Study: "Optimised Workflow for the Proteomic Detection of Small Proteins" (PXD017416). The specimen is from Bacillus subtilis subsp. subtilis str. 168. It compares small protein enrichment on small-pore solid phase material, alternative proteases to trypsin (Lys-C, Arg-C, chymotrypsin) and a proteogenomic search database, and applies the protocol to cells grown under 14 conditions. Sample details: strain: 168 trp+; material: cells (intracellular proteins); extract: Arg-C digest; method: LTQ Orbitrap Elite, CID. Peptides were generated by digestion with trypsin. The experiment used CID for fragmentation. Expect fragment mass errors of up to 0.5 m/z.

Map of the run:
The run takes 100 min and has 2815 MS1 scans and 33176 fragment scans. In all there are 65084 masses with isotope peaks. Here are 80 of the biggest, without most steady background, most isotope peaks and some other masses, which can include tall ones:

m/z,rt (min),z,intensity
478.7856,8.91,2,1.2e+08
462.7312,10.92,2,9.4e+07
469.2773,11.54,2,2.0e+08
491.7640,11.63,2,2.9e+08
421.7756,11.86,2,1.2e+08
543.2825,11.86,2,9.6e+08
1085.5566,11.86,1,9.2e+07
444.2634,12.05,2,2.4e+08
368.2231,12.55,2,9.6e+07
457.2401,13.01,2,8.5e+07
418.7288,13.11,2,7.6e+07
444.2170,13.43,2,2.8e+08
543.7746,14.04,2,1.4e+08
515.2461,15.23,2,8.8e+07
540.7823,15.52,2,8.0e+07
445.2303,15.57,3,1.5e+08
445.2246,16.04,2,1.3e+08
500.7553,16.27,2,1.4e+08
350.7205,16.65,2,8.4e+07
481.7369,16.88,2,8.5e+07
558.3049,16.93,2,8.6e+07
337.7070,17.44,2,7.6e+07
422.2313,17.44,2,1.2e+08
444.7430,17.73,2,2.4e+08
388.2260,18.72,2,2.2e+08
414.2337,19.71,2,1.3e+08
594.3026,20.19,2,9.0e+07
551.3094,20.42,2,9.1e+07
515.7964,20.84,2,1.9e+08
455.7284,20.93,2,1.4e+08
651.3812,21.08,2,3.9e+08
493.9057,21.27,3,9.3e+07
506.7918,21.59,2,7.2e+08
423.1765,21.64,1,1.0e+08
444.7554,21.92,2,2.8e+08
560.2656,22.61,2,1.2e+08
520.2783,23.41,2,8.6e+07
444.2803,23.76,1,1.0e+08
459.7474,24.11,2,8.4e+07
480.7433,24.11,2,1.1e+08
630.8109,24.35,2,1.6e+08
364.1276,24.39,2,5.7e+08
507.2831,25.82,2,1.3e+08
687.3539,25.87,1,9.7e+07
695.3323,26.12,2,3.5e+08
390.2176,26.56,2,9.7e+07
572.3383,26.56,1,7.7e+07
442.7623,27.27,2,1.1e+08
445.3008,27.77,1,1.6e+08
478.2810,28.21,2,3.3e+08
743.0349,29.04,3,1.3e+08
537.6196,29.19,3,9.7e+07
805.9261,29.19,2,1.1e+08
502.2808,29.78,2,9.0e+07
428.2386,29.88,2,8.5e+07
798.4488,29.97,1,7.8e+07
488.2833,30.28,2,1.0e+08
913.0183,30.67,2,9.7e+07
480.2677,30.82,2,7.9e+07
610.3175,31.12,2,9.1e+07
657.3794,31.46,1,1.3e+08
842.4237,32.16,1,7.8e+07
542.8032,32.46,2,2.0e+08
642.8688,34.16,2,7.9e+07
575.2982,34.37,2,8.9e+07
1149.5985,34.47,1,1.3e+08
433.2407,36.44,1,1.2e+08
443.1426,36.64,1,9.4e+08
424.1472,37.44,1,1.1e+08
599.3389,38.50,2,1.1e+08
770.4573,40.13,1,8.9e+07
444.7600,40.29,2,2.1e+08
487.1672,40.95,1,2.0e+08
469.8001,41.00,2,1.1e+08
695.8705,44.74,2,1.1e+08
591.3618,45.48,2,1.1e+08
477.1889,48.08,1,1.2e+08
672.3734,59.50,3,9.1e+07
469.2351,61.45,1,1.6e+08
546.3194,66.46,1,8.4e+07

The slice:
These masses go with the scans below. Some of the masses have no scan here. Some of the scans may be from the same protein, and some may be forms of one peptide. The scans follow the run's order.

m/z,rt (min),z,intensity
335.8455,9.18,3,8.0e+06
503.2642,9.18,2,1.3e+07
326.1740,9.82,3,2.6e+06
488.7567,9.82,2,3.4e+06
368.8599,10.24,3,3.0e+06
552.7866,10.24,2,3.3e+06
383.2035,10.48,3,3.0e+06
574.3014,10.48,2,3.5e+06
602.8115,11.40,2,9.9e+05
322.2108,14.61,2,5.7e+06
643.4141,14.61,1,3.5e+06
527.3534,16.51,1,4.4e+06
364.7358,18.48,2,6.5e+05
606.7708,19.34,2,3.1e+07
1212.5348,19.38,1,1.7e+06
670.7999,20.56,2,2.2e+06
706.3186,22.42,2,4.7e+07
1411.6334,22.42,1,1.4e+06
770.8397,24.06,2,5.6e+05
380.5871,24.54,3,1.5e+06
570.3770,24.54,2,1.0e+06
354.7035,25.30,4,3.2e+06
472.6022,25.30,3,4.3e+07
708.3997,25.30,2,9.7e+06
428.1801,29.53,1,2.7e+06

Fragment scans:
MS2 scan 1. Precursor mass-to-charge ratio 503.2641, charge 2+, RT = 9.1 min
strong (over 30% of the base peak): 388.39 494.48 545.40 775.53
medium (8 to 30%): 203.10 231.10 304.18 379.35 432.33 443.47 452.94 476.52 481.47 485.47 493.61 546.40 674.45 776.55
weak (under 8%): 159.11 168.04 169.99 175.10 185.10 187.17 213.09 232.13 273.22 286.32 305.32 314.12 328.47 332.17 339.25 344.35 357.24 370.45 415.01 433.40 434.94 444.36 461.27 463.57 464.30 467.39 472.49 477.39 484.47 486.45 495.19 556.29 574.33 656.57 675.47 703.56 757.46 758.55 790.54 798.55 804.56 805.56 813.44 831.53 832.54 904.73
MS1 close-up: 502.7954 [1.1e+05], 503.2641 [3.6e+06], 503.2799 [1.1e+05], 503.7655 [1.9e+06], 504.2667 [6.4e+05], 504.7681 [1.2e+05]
Peaks accounted for: [(175.10, "y1+ +R"), (432.33, "y3+ +KE"), (545.40, "y4+ +L"), (674.45, "y5+ +E"), (775.53, "y6+ +T"), (388.39, "y6++"), (452.94, "y7++ +E"), (231.10, "b2+ +TE"), (332.17, "b3+ +T"), (461.27, "b4+ +E"), (574.33, "b5+ +L"), (831.53, "b7+ +KE"), (757.46, "y6-H2O+"), (379.35, "y6-H2O++"), (213.09, "b2-H2O+"), (314.12, "b3-H2O+"), (556.29, "b5-H2O+"), (813.44, "b7-H2O+"), (203.10, "a2+"), (304.18, "y2+ or a3+"), (494.48, "precursor-H2O++"), (433.40, "y3+ M+1"), (546.40, "y4+ M+1"), (675.47, "y5+ M+1"), (776.55, "y6+ M+1"), (832.54, "b7+ M+1")]
Best match: TETELKER
Probability correct: 99%

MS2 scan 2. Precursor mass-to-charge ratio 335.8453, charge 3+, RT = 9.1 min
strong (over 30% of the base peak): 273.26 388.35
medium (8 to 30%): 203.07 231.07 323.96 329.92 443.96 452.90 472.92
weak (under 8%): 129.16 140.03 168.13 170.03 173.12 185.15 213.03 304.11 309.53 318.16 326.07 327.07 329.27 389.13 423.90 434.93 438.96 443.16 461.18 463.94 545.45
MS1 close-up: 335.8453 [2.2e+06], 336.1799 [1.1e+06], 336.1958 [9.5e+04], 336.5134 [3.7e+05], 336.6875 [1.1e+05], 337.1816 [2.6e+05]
The same neutral mass as scan 1, in a different charge state and at about the same time. Recurring here: that scan's b4+, y6++ and y7++.
Peaks accounted for: [(273.26, "y4++"), (388.35, "y6++ +TE"), (452.90, "y7++ +E"), (461.18, "b4+"), (443.96, "y7-H2O++"), (443.16, "b4-H2O+"), (203.07, "a2+"), (231.07, "b2+ or b4++"), (329.92, "precursor-H2O+++")]
Best match: TETELKER
Probability correct: 98%

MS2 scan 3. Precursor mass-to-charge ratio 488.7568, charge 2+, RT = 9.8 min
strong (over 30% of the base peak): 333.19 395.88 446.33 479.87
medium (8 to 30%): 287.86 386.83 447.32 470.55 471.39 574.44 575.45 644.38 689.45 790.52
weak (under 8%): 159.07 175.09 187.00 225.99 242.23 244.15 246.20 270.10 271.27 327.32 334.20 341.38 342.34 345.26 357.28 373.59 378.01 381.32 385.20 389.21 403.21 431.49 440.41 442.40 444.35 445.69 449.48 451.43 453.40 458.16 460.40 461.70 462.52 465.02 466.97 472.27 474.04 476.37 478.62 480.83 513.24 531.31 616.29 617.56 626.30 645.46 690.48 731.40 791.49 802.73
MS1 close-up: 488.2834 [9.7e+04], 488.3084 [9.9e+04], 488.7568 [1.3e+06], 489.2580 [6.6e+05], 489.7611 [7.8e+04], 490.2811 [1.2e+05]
Peaks accounted for: [(175.09, "y1+ +R"), (246.20, "y2+ +A"), (333.19, "y3+ +S"), (446.33, "y4+ +I"), (574.44, "y5+ +K"), (287.86, "y5++"), (689.45, "y6+ +D"), (345.26, "y6++"), (790.52, "y7+ +T"), (395.88, "y7++"), (403.21, "b4+"), (531.31, "b5+ +K"), (644.38, "b6+ +I"), (731.40, "b7+ +S"), (386.83, "y7-H2O++"), (270.10, "b3-H2O+"), (385.20, "b4-H2O+"), (513.24, "b5-H2O+"), (626.30, "b6-H2O+"), (159.07, "a2+"), (479.87, "precursor-H2O++"), (447.32, "y4+ M+1"), (575.45, "y5+ M+1"), (645.46, "b6+ M+1"), (690.48, "y6+ M+1"), (791.49, "y7+ M+1")]
Best match: GETDKISAR
Probability correct: 99%

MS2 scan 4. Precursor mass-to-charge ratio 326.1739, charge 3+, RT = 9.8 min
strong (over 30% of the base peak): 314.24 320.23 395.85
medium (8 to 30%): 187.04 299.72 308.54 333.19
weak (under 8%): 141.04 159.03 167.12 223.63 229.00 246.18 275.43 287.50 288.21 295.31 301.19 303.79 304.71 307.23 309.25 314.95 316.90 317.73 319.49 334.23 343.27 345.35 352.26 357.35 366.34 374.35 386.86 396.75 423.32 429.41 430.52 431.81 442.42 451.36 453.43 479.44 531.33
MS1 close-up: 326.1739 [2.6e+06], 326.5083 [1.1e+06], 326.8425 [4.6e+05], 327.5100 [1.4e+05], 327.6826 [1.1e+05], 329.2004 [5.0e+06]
Same neutral mass as scan 3, at another charge and at about the same time. Shared peaks include that scan's y3+, y6++ and y7++.
Peaks accounted for: [(333.19, "y3+ +SAR"), (223.63, "y4++ +I"), (345.35, "y6++ +DK"), (395.85, "y7++ +T"), (187.04, "b2+ +GE"), (159.03, "a2+"), (320.23, "precursor-H2O+++")]
Best match: GETDKISAR
Probability correct: 99%

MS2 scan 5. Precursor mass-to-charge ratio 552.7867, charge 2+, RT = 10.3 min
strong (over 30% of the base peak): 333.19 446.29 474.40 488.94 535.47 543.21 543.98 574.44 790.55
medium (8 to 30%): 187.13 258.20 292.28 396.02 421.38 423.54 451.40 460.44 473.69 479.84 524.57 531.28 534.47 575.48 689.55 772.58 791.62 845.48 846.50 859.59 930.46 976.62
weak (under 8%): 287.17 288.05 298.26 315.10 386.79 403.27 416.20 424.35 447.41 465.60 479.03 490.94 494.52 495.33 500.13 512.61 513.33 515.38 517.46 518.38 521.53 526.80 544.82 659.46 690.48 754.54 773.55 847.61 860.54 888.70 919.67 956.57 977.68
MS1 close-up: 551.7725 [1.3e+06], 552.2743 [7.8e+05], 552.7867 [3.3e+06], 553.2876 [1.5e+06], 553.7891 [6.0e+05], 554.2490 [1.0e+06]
Compared with scan 3, the neutral mass is about 128.06 Da heavier. The peaks in common include scan 3's y3+, y4+, y5+, y6+, y7+ and y7++. Moved by the same mass: that scan's b4+ to 531.28 (b6+ here), b5+ to 659.46 (b7+ here), b7+ to 859.59 (b9+ here).
Peaks accounted for: [(333.19, "y3+ +SAR"), (446.29, "y4+ +I"), (574.44, "y5+ +K"), (689.55, "y6+ +D"), (790.55, "y7+ +T"), (396.02, "y7++"), (919.67, "y8+ +E"), (460.44, "y8++"), (976.62, "y9+ +G"), (488.94, "y9++"), (524.57, "y10++ +A"), (416.20, "b5+"), (531.28, "b6+ +D"), (659.46, "b7+ +K"), (859.59, "b9+ +IS"), (930.46, "b10+ +A"), (451.40, "y8-H2O++"), (479.84, "y9-H2O++"), (513.33, "b6-H2O+"), (754.54, "b8-H2O+"), (287.17, "a4+"), (772.58, "b8+ or y7-H2O+"), (543.98, "precursor-H2O++"), (447.41, "y4+ M+1"), (575.48, "y5+ M+1"), (690.48, "y6+ M+1"), (791.62, "y7+ M+1"), (860.54, "b9+ M+1"), (977.68, "y9+ M+1")]
Best match: GAGETDKISAR
Probability correct: 99%

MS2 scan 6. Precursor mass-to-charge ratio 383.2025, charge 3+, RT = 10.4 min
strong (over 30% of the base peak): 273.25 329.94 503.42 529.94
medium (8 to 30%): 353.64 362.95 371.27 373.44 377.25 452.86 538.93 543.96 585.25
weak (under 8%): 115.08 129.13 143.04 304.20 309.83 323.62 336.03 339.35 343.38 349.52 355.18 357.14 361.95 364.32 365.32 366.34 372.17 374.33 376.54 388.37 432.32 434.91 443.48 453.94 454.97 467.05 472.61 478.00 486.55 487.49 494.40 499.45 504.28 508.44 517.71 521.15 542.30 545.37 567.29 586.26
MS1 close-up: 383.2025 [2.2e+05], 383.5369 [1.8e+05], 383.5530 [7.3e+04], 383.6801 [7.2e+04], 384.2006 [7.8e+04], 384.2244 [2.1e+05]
Relative to scan 2, the neutral mass is about 142.07 Da heavier. Shared peaks include that scan's y4++, y6++ and y7++.
Peaks accounted for: [(273.25, "y4++"), (388.37, "y6++ +TE"), (452.86, "y7++ +E"), (503.42, "y8++ +T"), (336.03, "y8+++"), (538.93, "y9++ +A"), (143.04, "b2+ +AA"), (494.40, "y8-H2O++"), (529.94, "y9-H2O++"), (585.25, "b6-H2O+"), (377.25, "precursor-H2O+++"), (586.26, "b6-H2O+ M+1")]
Best match: AATETELKER
Probability correct: 99%

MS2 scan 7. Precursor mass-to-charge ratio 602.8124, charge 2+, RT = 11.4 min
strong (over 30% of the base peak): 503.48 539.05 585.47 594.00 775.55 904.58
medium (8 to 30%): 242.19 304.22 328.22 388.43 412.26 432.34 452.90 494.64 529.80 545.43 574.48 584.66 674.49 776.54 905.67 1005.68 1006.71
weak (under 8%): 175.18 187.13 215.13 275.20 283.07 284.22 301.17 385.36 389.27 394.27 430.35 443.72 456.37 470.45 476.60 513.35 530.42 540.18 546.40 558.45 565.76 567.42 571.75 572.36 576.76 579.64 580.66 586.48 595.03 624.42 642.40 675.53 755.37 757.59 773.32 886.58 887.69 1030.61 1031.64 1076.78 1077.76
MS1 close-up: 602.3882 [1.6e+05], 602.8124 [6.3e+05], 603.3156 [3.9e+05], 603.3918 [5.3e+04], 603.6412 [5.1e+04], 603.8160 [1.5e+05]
Compared with scan 6, this peptide measures about 57.02 Da heavier. Recurring here: scan 6's y6++, y7++, y8++ and y9++.
Peaks accounted for: [(175.18, "y1+ +R"), (304.22, "y2+ +E"), (432.34, "y3+ +K"), (545.43, "y4+ +L"), (674.49, "y5+ +E"), (775.55, "y6+ +T"), (388.43, "y6++"), (904.58, "y7+ +E"), (452.90, "y7++"), (1005.68, "y8+ +T"), (503.48, "y8++"), (1076.78, "y9+ +A"), (539.05, "y9++"), (574.48, "y10++ +A"), (301.17, "b4+"), (430.35, "b5+ +E"), (773.32, "b8+ +TEL"), (1030.61, "b10+ +KE"), (757.59, "y6-H2O+"), (886.58, "y7-H2O+"), (412.26, "b5-H2O+"), (513.35, "b6-H2O+"), (642.40, "b7-H2O+"), (755.37, "b8-H2O+"), (594.00, "precursor-H2O++"), (546.40, "y4+ M+1"), (675.53, "y5+ M+1"), (776.54, "y6+ M+1"), (887.69, "y7-H2O+ M+1"), (905.67, "y7+ M+1"), (1006.71, "y8+ M+1"), (1031.64, "b10+ M+1"), (1077.76, "y9+ M+1")]
Best match: GAATETELKER
Probability correct: 99%

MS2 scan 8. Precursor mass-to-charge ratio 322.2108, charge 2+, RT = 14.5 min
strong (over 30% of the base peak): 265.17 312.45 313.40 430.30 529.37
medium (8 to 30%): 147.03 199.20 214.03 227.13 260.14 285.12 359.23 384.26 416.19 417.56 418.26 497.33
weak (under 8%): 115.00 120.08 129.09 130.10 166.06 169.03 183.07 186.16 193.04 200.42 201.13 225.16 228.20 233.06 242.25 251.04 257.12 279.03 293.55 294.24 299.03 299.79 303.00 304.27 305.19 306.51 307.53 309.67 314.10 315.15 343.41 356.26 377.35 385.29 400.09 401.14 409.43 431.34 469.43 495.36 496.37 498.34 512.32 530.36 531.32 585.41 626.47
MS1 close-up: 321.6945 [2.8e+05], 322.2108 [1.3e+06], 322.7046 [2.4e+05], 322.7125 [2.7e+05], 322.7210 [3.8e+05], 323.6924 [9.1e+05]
Peaks accounted for: [(147.03, "y1+ +K"), (260.14, "y2+ +I"), (359.23, "y3+ +V"), (430.30, "y4+ +A"), (529.37, "y5+ +V"), (265.17, "y5++"), (115.00, "b2+ +GG"), (214.03, "b3+ +V"), (285.12, "b4+ +A"), (384.26, "b5+ +V"), (497.33, "b6+ +I"), (129.09, "y1-H2O+"), (130.10, "y1-NH3+"), (512.32, "y5-NH3+"), (186.16, "a3+"), (313.40, "precursor-H2O++"), (385.29, "b5+ M+1"), (431.34, "y4+ M+1"), (498.34, "b6+ M+1"), (530.36, "y5+ M+1")]
Best match: GGVAVIK
Probability correct: 99%

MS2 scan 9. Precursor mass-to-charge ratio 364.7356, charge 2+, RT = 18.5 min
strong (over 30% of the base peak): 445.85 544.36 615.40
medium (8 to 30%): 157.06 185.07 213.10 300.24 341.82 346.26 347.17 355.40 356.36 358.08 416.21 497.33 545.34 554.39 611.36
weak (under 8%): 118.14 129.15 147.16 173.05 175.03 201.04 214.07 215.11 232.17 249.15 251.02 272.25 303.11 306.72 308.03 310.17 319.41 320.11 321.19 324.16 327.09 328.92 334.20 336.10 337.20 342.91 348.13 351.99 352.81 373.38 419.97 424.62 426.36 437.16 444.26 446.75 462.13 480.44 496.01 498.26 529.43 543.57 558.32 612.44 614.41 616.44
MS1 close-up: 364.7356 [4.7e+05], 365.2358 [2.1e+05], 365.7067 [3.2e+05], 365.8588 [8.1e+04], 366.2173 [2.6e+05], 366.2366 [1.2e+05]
Peaks accounted for: [(118.14, "y1+ +V"), (175.03, "y2+ +G"), (232.17, "y3+ +G"), (303.11, "y4+ +A"), (416.21, "y5+ +L"), (544.36, "y6+ +K"), (615.40, "y7+ +A"), (185.07, "b2+ +LA"), (426.36, "b4+ +KL"), (497.33, "b5+ +A"), (554.39, "b6+ +G"), (611.36, "b7+ +G"), (157.06, "y2-H2O+ or a2+"), (498.26, "b5+ M+1"), (545.34, "y6+ M+1"), (612.44, "b7+ M+1"), (616.44, "y7+ M+1")]
Best match: LAKLAGGV
Probability correct: 99%

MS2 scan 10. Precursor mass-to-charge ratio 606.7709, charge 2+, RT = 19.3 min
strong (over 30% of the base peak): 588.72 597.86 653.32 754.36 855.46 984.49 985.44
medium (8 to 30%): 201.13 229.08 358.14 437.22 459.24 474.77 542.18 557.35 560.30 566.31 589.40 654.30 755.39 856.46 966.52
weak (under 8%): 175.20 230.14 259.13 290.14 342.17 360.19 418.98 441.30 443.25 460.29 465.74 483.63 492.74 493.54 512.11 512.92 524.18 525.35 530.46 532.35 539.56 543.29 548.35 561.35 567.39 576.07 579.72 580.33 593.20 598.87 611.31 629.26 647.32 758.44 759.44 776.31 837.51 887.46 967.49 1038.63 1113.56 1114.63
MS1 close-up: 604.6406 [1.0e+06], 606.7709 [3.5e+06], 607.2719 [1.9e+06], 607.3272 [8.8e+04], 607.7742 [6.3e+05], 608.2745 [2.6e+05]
Peaks accounted for: [(175.20, "y1+ +R"), (290.14, "y2+ +D"), (437.22, "y3+ +F"), (566.31, "y4+ +E"), (653.32, "y5+ +S"), (754.36, "y6+ +T"), (855.46, "y7+ +T"), (984.49, "y8+ +E"), (492.74, "y8++"), (1113.56, "y9+ +E"), (557.35, "y9++"), (229.08, "b2+ +VE"), (358.14, "b3+ +E"), (459.24, "b4+ +T"), (560.30, "b5+ +T"), (647.32, "b6+ +S"), (776.31, "b7+ +E"), (966.52, "y8-H2O+"), (441.30, "b4-H2O+"), (542.18, "b5-H2O+"), (629.26, "b6-H2O+"), (758.44, "b7-H2O+"), (201.13, "a2+"), (532.35, "a5+"), (597.86, "precursor-H2O++"), (460.29, "b4+ M+1"), (561.35, "b5+ M+1"), (567.39, "y4+ M+1"), (654.30, "y5+ M+1"), (755.39, "y6+ M+1"), (759.44, "b7-H2O+ M+1"), (856.46, "y7+ M+1"), (985.44, "y8+ M+1"), (1114.63, "y9+ M+1")]
Best match: VEETTSEFDR
Probability correct: 99%

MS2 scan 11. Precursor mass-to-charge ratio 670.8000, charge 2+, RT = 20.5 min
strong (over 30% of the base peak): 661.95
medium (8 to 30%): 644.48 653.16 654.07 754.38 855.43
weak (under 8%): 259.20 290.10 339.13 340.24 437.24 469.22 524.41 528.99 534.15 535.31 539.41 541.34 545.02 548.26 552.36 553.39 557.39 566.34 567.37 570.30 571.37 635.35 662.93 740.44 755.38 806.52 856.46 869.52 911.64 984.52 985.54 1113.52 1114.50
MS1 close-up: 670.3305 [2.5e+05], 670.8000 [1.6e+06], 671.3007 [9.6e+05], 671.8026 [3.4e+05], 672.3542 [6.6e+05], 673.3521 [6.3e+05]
Relative to scan 10, the neutral mass is about 128.06 Da heavier. Shared peaks include that scan's y3+, y4+, y5+, y6+, y7+, y8+ and y9+.
Peaks accounted for: [(437.24, "y3+ +FDR"), (566.34, "y4+ +E"), (653.16, "y5+ +S"), (754.38, "y6+ +T"), (855.43, "y7+ +T"), (984.52, "y8+ +E"), (1113.52, "y9+ +E"), (635.35, "y5-H2O+"), (570.30, "b5-NH3+"), (661.95, "precursor-H2O++"), (567.37, "y4+ M+1"), (571.37, "b5-NH3+ M+1"), (654.07, "y5+ M+1"), (755.38, "y6+ M+1"), (856.46, "y7+ M+1"), (985.54, "y8+ M+1"), (1114.50, "y9+ M+1")]
Best match: QVEETTSEFDR
Probability correct: 99%

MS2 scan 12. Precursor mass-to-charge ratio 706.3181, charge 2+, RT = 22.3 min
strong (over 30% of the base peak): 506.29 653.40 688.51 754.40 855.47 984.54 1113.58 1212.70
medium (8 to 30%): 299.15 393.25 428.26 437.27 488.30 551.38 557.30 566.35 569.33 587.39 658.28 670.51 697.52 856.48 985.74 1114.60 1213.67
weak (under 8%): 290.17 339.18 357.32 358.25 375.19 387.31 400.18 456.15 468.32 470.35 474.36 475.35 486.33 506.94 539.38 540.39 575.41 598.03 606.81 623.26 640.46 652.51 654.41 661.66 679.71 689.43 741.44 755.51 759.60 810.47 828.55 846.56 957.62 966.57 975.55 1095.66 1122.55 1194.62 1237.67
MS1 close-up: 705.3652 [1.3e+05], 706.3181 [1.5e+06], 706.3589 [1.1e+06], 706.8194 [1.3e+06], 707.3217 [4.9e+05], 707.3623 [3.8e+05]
Relative to scan 11, this peptide measures about 71.04 Da heavier. Recurring here: that scan's y3+, y4+, y5+, y6+, y7+, y8+ and y9+.
Peaks accounted for: [(290.17, "y2+ +DR"), (437.27, "y3+ +F"), (566.35, "y4+ +E"), (653.40, "y5+ +S"), (754.40, "y6+ +T"), (855.47, "y7+ +T"), (984.54, "y8+ +E"), (1113.58, "y9+ +E"), (1212.70, "y10+ +V"), (606.81, "y10++"), (299.15, "b3+ +AQV"), (428.26, "b4+ +E"), (557.30, "b5+ +E"), (658.28, "b6+ +T"), (846.56, "b8+ +TS"), (975.55, "b9+ +E"), (1122.55, "b10+ +F"), (1237.67, "b11+ +D"), (966.57, "y8-H2O+"), (1194.62, "y10-H2O+"), (539.38, "b5-H2O+"), (640.46, "b6-H2O+"), (741.44, "b7-H2O+"), (828.55, "b8-H2O+"), (957.62, "b9-H2O+"), (697.52, "precursor-H2O++"), (654.41, "y5+ M+1"), (755.51, "y6+ M+1"), (856.48, "y7+ M+1"), (985.74, "y8+ M+1"), (1114.60, "y9+ M+1"), (1213.67, "y10+ M+1")]
Best match: AQVEETTSEFDR
Probability correct: 99%

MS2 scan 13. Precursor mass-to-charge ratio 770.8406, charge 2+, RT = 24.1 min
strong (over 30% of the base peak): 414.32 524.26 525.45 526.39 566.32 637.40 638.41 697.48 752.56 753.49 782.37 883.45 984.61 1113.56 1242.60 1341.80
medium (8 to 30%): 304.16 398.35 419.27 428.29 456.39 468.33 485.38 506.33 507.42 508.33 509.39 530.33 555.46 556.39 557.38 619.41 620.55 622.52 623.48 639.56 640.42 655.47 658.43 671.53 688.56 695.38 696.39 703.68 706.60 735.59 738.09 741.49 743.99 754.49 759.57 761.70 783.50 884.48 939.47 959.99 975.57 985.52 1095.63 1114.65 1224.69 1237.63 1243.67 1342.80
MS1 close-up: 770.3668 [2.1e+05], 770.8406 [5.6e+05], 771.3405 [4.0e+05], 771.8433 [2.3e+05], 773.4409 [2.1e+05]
Compared with scan 12, this peptide measures about 129.05 Da heavier. Recurring here: scan 12's b4+, b5+, b6+, b9+ and b11+. Moved by the same mass: that scan's y2+ to 419.27 (y3+ here), y3+ to 566.32 (y4+ here), y4+ to 695.38 (y5+ here), y5+ to 782.37 (y6+ here), y6+ to 883.45 (y7+ here).
Peaks accounted for: [(304.16, "y2+ +RE"), (419.27, "y3+ +D"), (566.32, "y4+ +F"), (695.38, "y5+ +E"), (782.37, "y6+ +S"), (883.45, "y7+ +T"), (984.61, "y8+ +T"), (1113.56, "y9+ +E"), (1242.60, "y10+ +E"), (1341.80, "y11+ +V"), (671.53, "y11++"), (735.59, "y12++ +Q"), (428.29, "b4+"), (557.38, "b5+ +E"), (658.43, "b6+ +T"), (759.57, "b7+ +T"), (975.57, "b9+ +SE"), (1237.63, "b11+ +FD"), (697.48, "b12++ +R"), (640.42, "b6-H2O+"), (741.49, "b7-H2O+"), (696.39, "y5+ M+1"), (783.50, "y6+ M+1"), (884.48, "y7+ M+1"), (985.52, "y8+ M+1"), (1114.65, "y9+ M+1"), (1243.67, "y10+ M+1"), (1342.80, "y11+ M+1")]
Best match: AQVEETTSEFDRE
Probability correct: 99%

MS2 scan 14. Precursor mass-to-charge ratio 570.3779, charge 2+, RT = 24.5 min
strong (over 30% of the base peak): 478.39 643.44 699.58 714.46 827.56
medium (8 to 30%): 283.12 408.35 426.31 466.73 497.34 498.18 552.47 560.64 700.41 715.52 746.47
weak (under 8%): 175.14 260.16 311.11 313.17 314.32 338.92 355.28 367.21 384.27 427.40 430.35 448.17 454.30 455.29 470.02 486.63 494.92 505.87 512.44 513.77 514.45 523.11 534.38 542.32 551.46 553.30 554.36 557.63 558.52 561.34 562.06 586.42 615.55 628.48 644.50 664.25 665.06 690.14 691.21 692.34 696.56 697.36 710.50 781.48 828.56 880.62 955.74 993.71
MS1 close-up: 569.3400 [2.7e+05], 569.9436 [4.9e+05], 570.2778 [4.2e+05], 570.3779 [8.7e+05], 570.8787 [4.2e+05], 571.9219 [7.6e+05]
Against scan 9, the neutral mass is about 411.28 Da heavier. Shared peaks include that scan's b4+ and b5+. Shifted by that mass: scan 9's y2+ to 586.42 (y6+ here), y3+ to 643.44 (y7+ here), y4+ to 714.46 (y8+ here), y5+ to 827.56 (y9+ here), y6+ to 955.74 (y10+ here).
Peaks accounted for: [(260.16, "y2+ +IK"), (430.35, "y4+ +AV"), (586.42, "y6+ +GV"), (643.44, "y7+ +G"), (714.46, "y8+ +A"), (827.56, "y9+ +L"), (955.74, "y10+ +K"), (478.39, "y10++"), (313.17, "b3+ +LAK"), (426.31, "b4+ +L"), (497.34, "b5+ +A"), (710.50, "b8+ +GGV"), (781.48, "b9+ +A"), (880.62, "b10+ +V"), (993.71, "b11+ +I"), (512.44, "y5-NH3+"), (408.35, "b4-H2O+"), (427.40, "b4+ M+1"), (644.50, "y7+ M+1"), (715.52, "y8+ M+1"), (828.56, "y9+ M+1")]
Best match: LAKLAGGVAVIK
Probability correct: 99%

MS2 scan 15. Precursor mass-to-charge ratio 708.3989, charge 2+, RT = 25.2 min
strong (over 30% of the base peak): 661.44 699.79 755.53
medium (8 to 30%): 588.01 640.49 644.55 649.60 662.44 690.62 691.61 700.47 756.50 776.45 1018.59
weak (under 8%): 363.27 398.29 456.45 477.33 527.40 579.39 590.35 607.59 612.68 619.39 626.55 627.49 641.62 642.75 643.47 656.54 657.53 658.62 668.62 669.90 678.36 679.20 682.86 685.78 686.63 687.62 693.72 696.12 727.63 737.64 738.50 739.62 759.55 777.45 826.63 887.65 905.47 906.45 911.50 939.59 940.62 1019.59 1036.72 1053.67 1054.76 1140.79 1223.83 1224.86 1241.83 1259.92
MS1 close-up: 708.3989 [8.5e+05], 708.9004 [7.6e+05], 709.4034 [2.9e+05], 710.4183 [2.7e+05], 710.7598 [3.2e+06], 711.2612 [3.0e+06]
Peaks accounted for: [(363.27, "y3+ +STR"), (477.33, "y4+ +N"), (590.35, "y5+ +L"), (661.44, "y6+ +A"), (776.45, "y7+ +D"), (905.47, "y8+ +E"), (1018.59, "y9+ +I"), (588.01, "y10++ +R"), (644.55, "y11++ +L"), (398.29, "b3+ +KLR"), (640.49, "b5+ +IE"), (755.53, "b6+ +D"), (826.63, "b7+ +A"), (939.59, "b8+ +L"), (1053.67, "b9+ +N"), (1140.79, "b10+ +S"), (1241.83, "b11+ +T"), (643.47, "y6-H2O+"), (738.50, "b6-NH3+"), (1036.72, "b9-NH3+"), (1223.83, "b11-H2O+"), (699.79, "precursor-H2O++"), (641.62, "b5+ M+1"), (662.44, "y6+ M+1"), (739.62, "b6-NH3+ M+1"), (756.50, "b6+ M+1"), (777.45, "y7+ M+1"), (906.45, "y8+ M+1"), (940.62, "b8+ M+1"), (1019.59, "y9+ M+1"), (1054.76, "b9+ M+1")]
Best match: KLRIEDALNSTR
Probability correct: 99%

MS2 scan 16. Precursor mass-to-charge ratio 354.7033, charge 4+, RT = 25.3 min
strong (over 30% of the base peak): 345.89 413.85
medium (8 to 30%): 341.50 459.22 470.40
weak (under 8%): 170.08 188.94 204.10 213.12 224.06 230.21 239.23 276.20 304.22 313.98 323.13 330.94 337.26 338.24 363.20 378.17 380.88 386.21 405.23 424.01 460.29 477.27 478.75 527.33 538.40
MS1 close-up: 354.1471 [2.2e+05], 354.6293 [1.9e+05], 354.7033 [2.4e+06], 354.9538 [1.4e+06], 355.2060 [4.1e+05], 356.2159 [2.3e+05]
Peaks accounted for: [(363.20, "y3+ +STR"), (477.27, "y4+ +N"), (413.85, "b7++"), (470.40, "b8++ +L"), (527.33, "b9++ +N"), (459.22, "y4-H2O+")]
Best match: KLRIEDALNSTR
Probability correct: 90%

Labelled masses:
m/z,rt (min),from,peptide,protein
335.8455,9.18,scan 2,TETELKER,groEL
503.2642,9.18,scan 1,TETELKER,groEL
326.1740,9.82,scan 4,GETDKISAR,groEL
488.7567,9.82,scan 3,GETDKISAR,groEL
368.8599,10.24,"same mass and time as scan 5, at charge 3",GAGETDKISAR,groEL
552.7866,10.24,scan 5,GAGETDKISAR,groEL
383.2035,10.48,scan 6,AATETELKER,groEL
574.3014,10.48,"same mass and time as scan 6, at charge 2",AATETELKER,groEL
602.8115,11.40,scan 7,GAATETELKER,groEL
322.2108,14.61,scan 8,GGVAVIK,groEL
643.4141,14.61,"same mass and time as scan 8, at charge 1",GGVAVIK,groEL
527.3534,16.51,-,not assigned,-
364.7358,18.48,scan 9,LAKLAGGV,groEL
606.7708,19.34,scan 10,VEETTSEFDR,groEL
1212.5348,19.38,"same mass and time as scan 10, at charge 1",VEETTSEFDR,groEL
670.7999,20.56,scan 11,QVEETTSEFDR,groEL
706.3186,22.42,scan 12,AQVEETTSEFDR,groEL
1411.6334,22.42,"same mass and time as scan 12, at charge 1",AQVEETTSEFDR,groEL
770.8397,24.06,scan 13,AQVEETTSEFDRE,groEL
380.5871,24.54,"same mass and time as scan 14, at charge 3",LAKLAGGVAVIK,groEL
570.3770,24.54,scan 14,LAKLAGGVAVIK,groEL
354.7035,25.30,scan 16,KLRIEDALNSTR,groEL
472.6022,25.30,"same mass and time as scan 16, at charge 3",KLRIEDALNSTR,groEL
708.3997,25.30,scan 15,KLRIEDALNSTR,groEL
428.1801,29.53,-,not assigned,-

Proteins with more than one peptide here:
- Scans 1, 2, 3, 4, 5, 6, 7, 8, 9, 10, 11, 12, 13, 14, 15 and 16: 13 peptides of Chaperonin GroEL (groEL, P28598). These scans cover residues 333-343, 349-361, 367-378 and 380-402 of its 544 residues.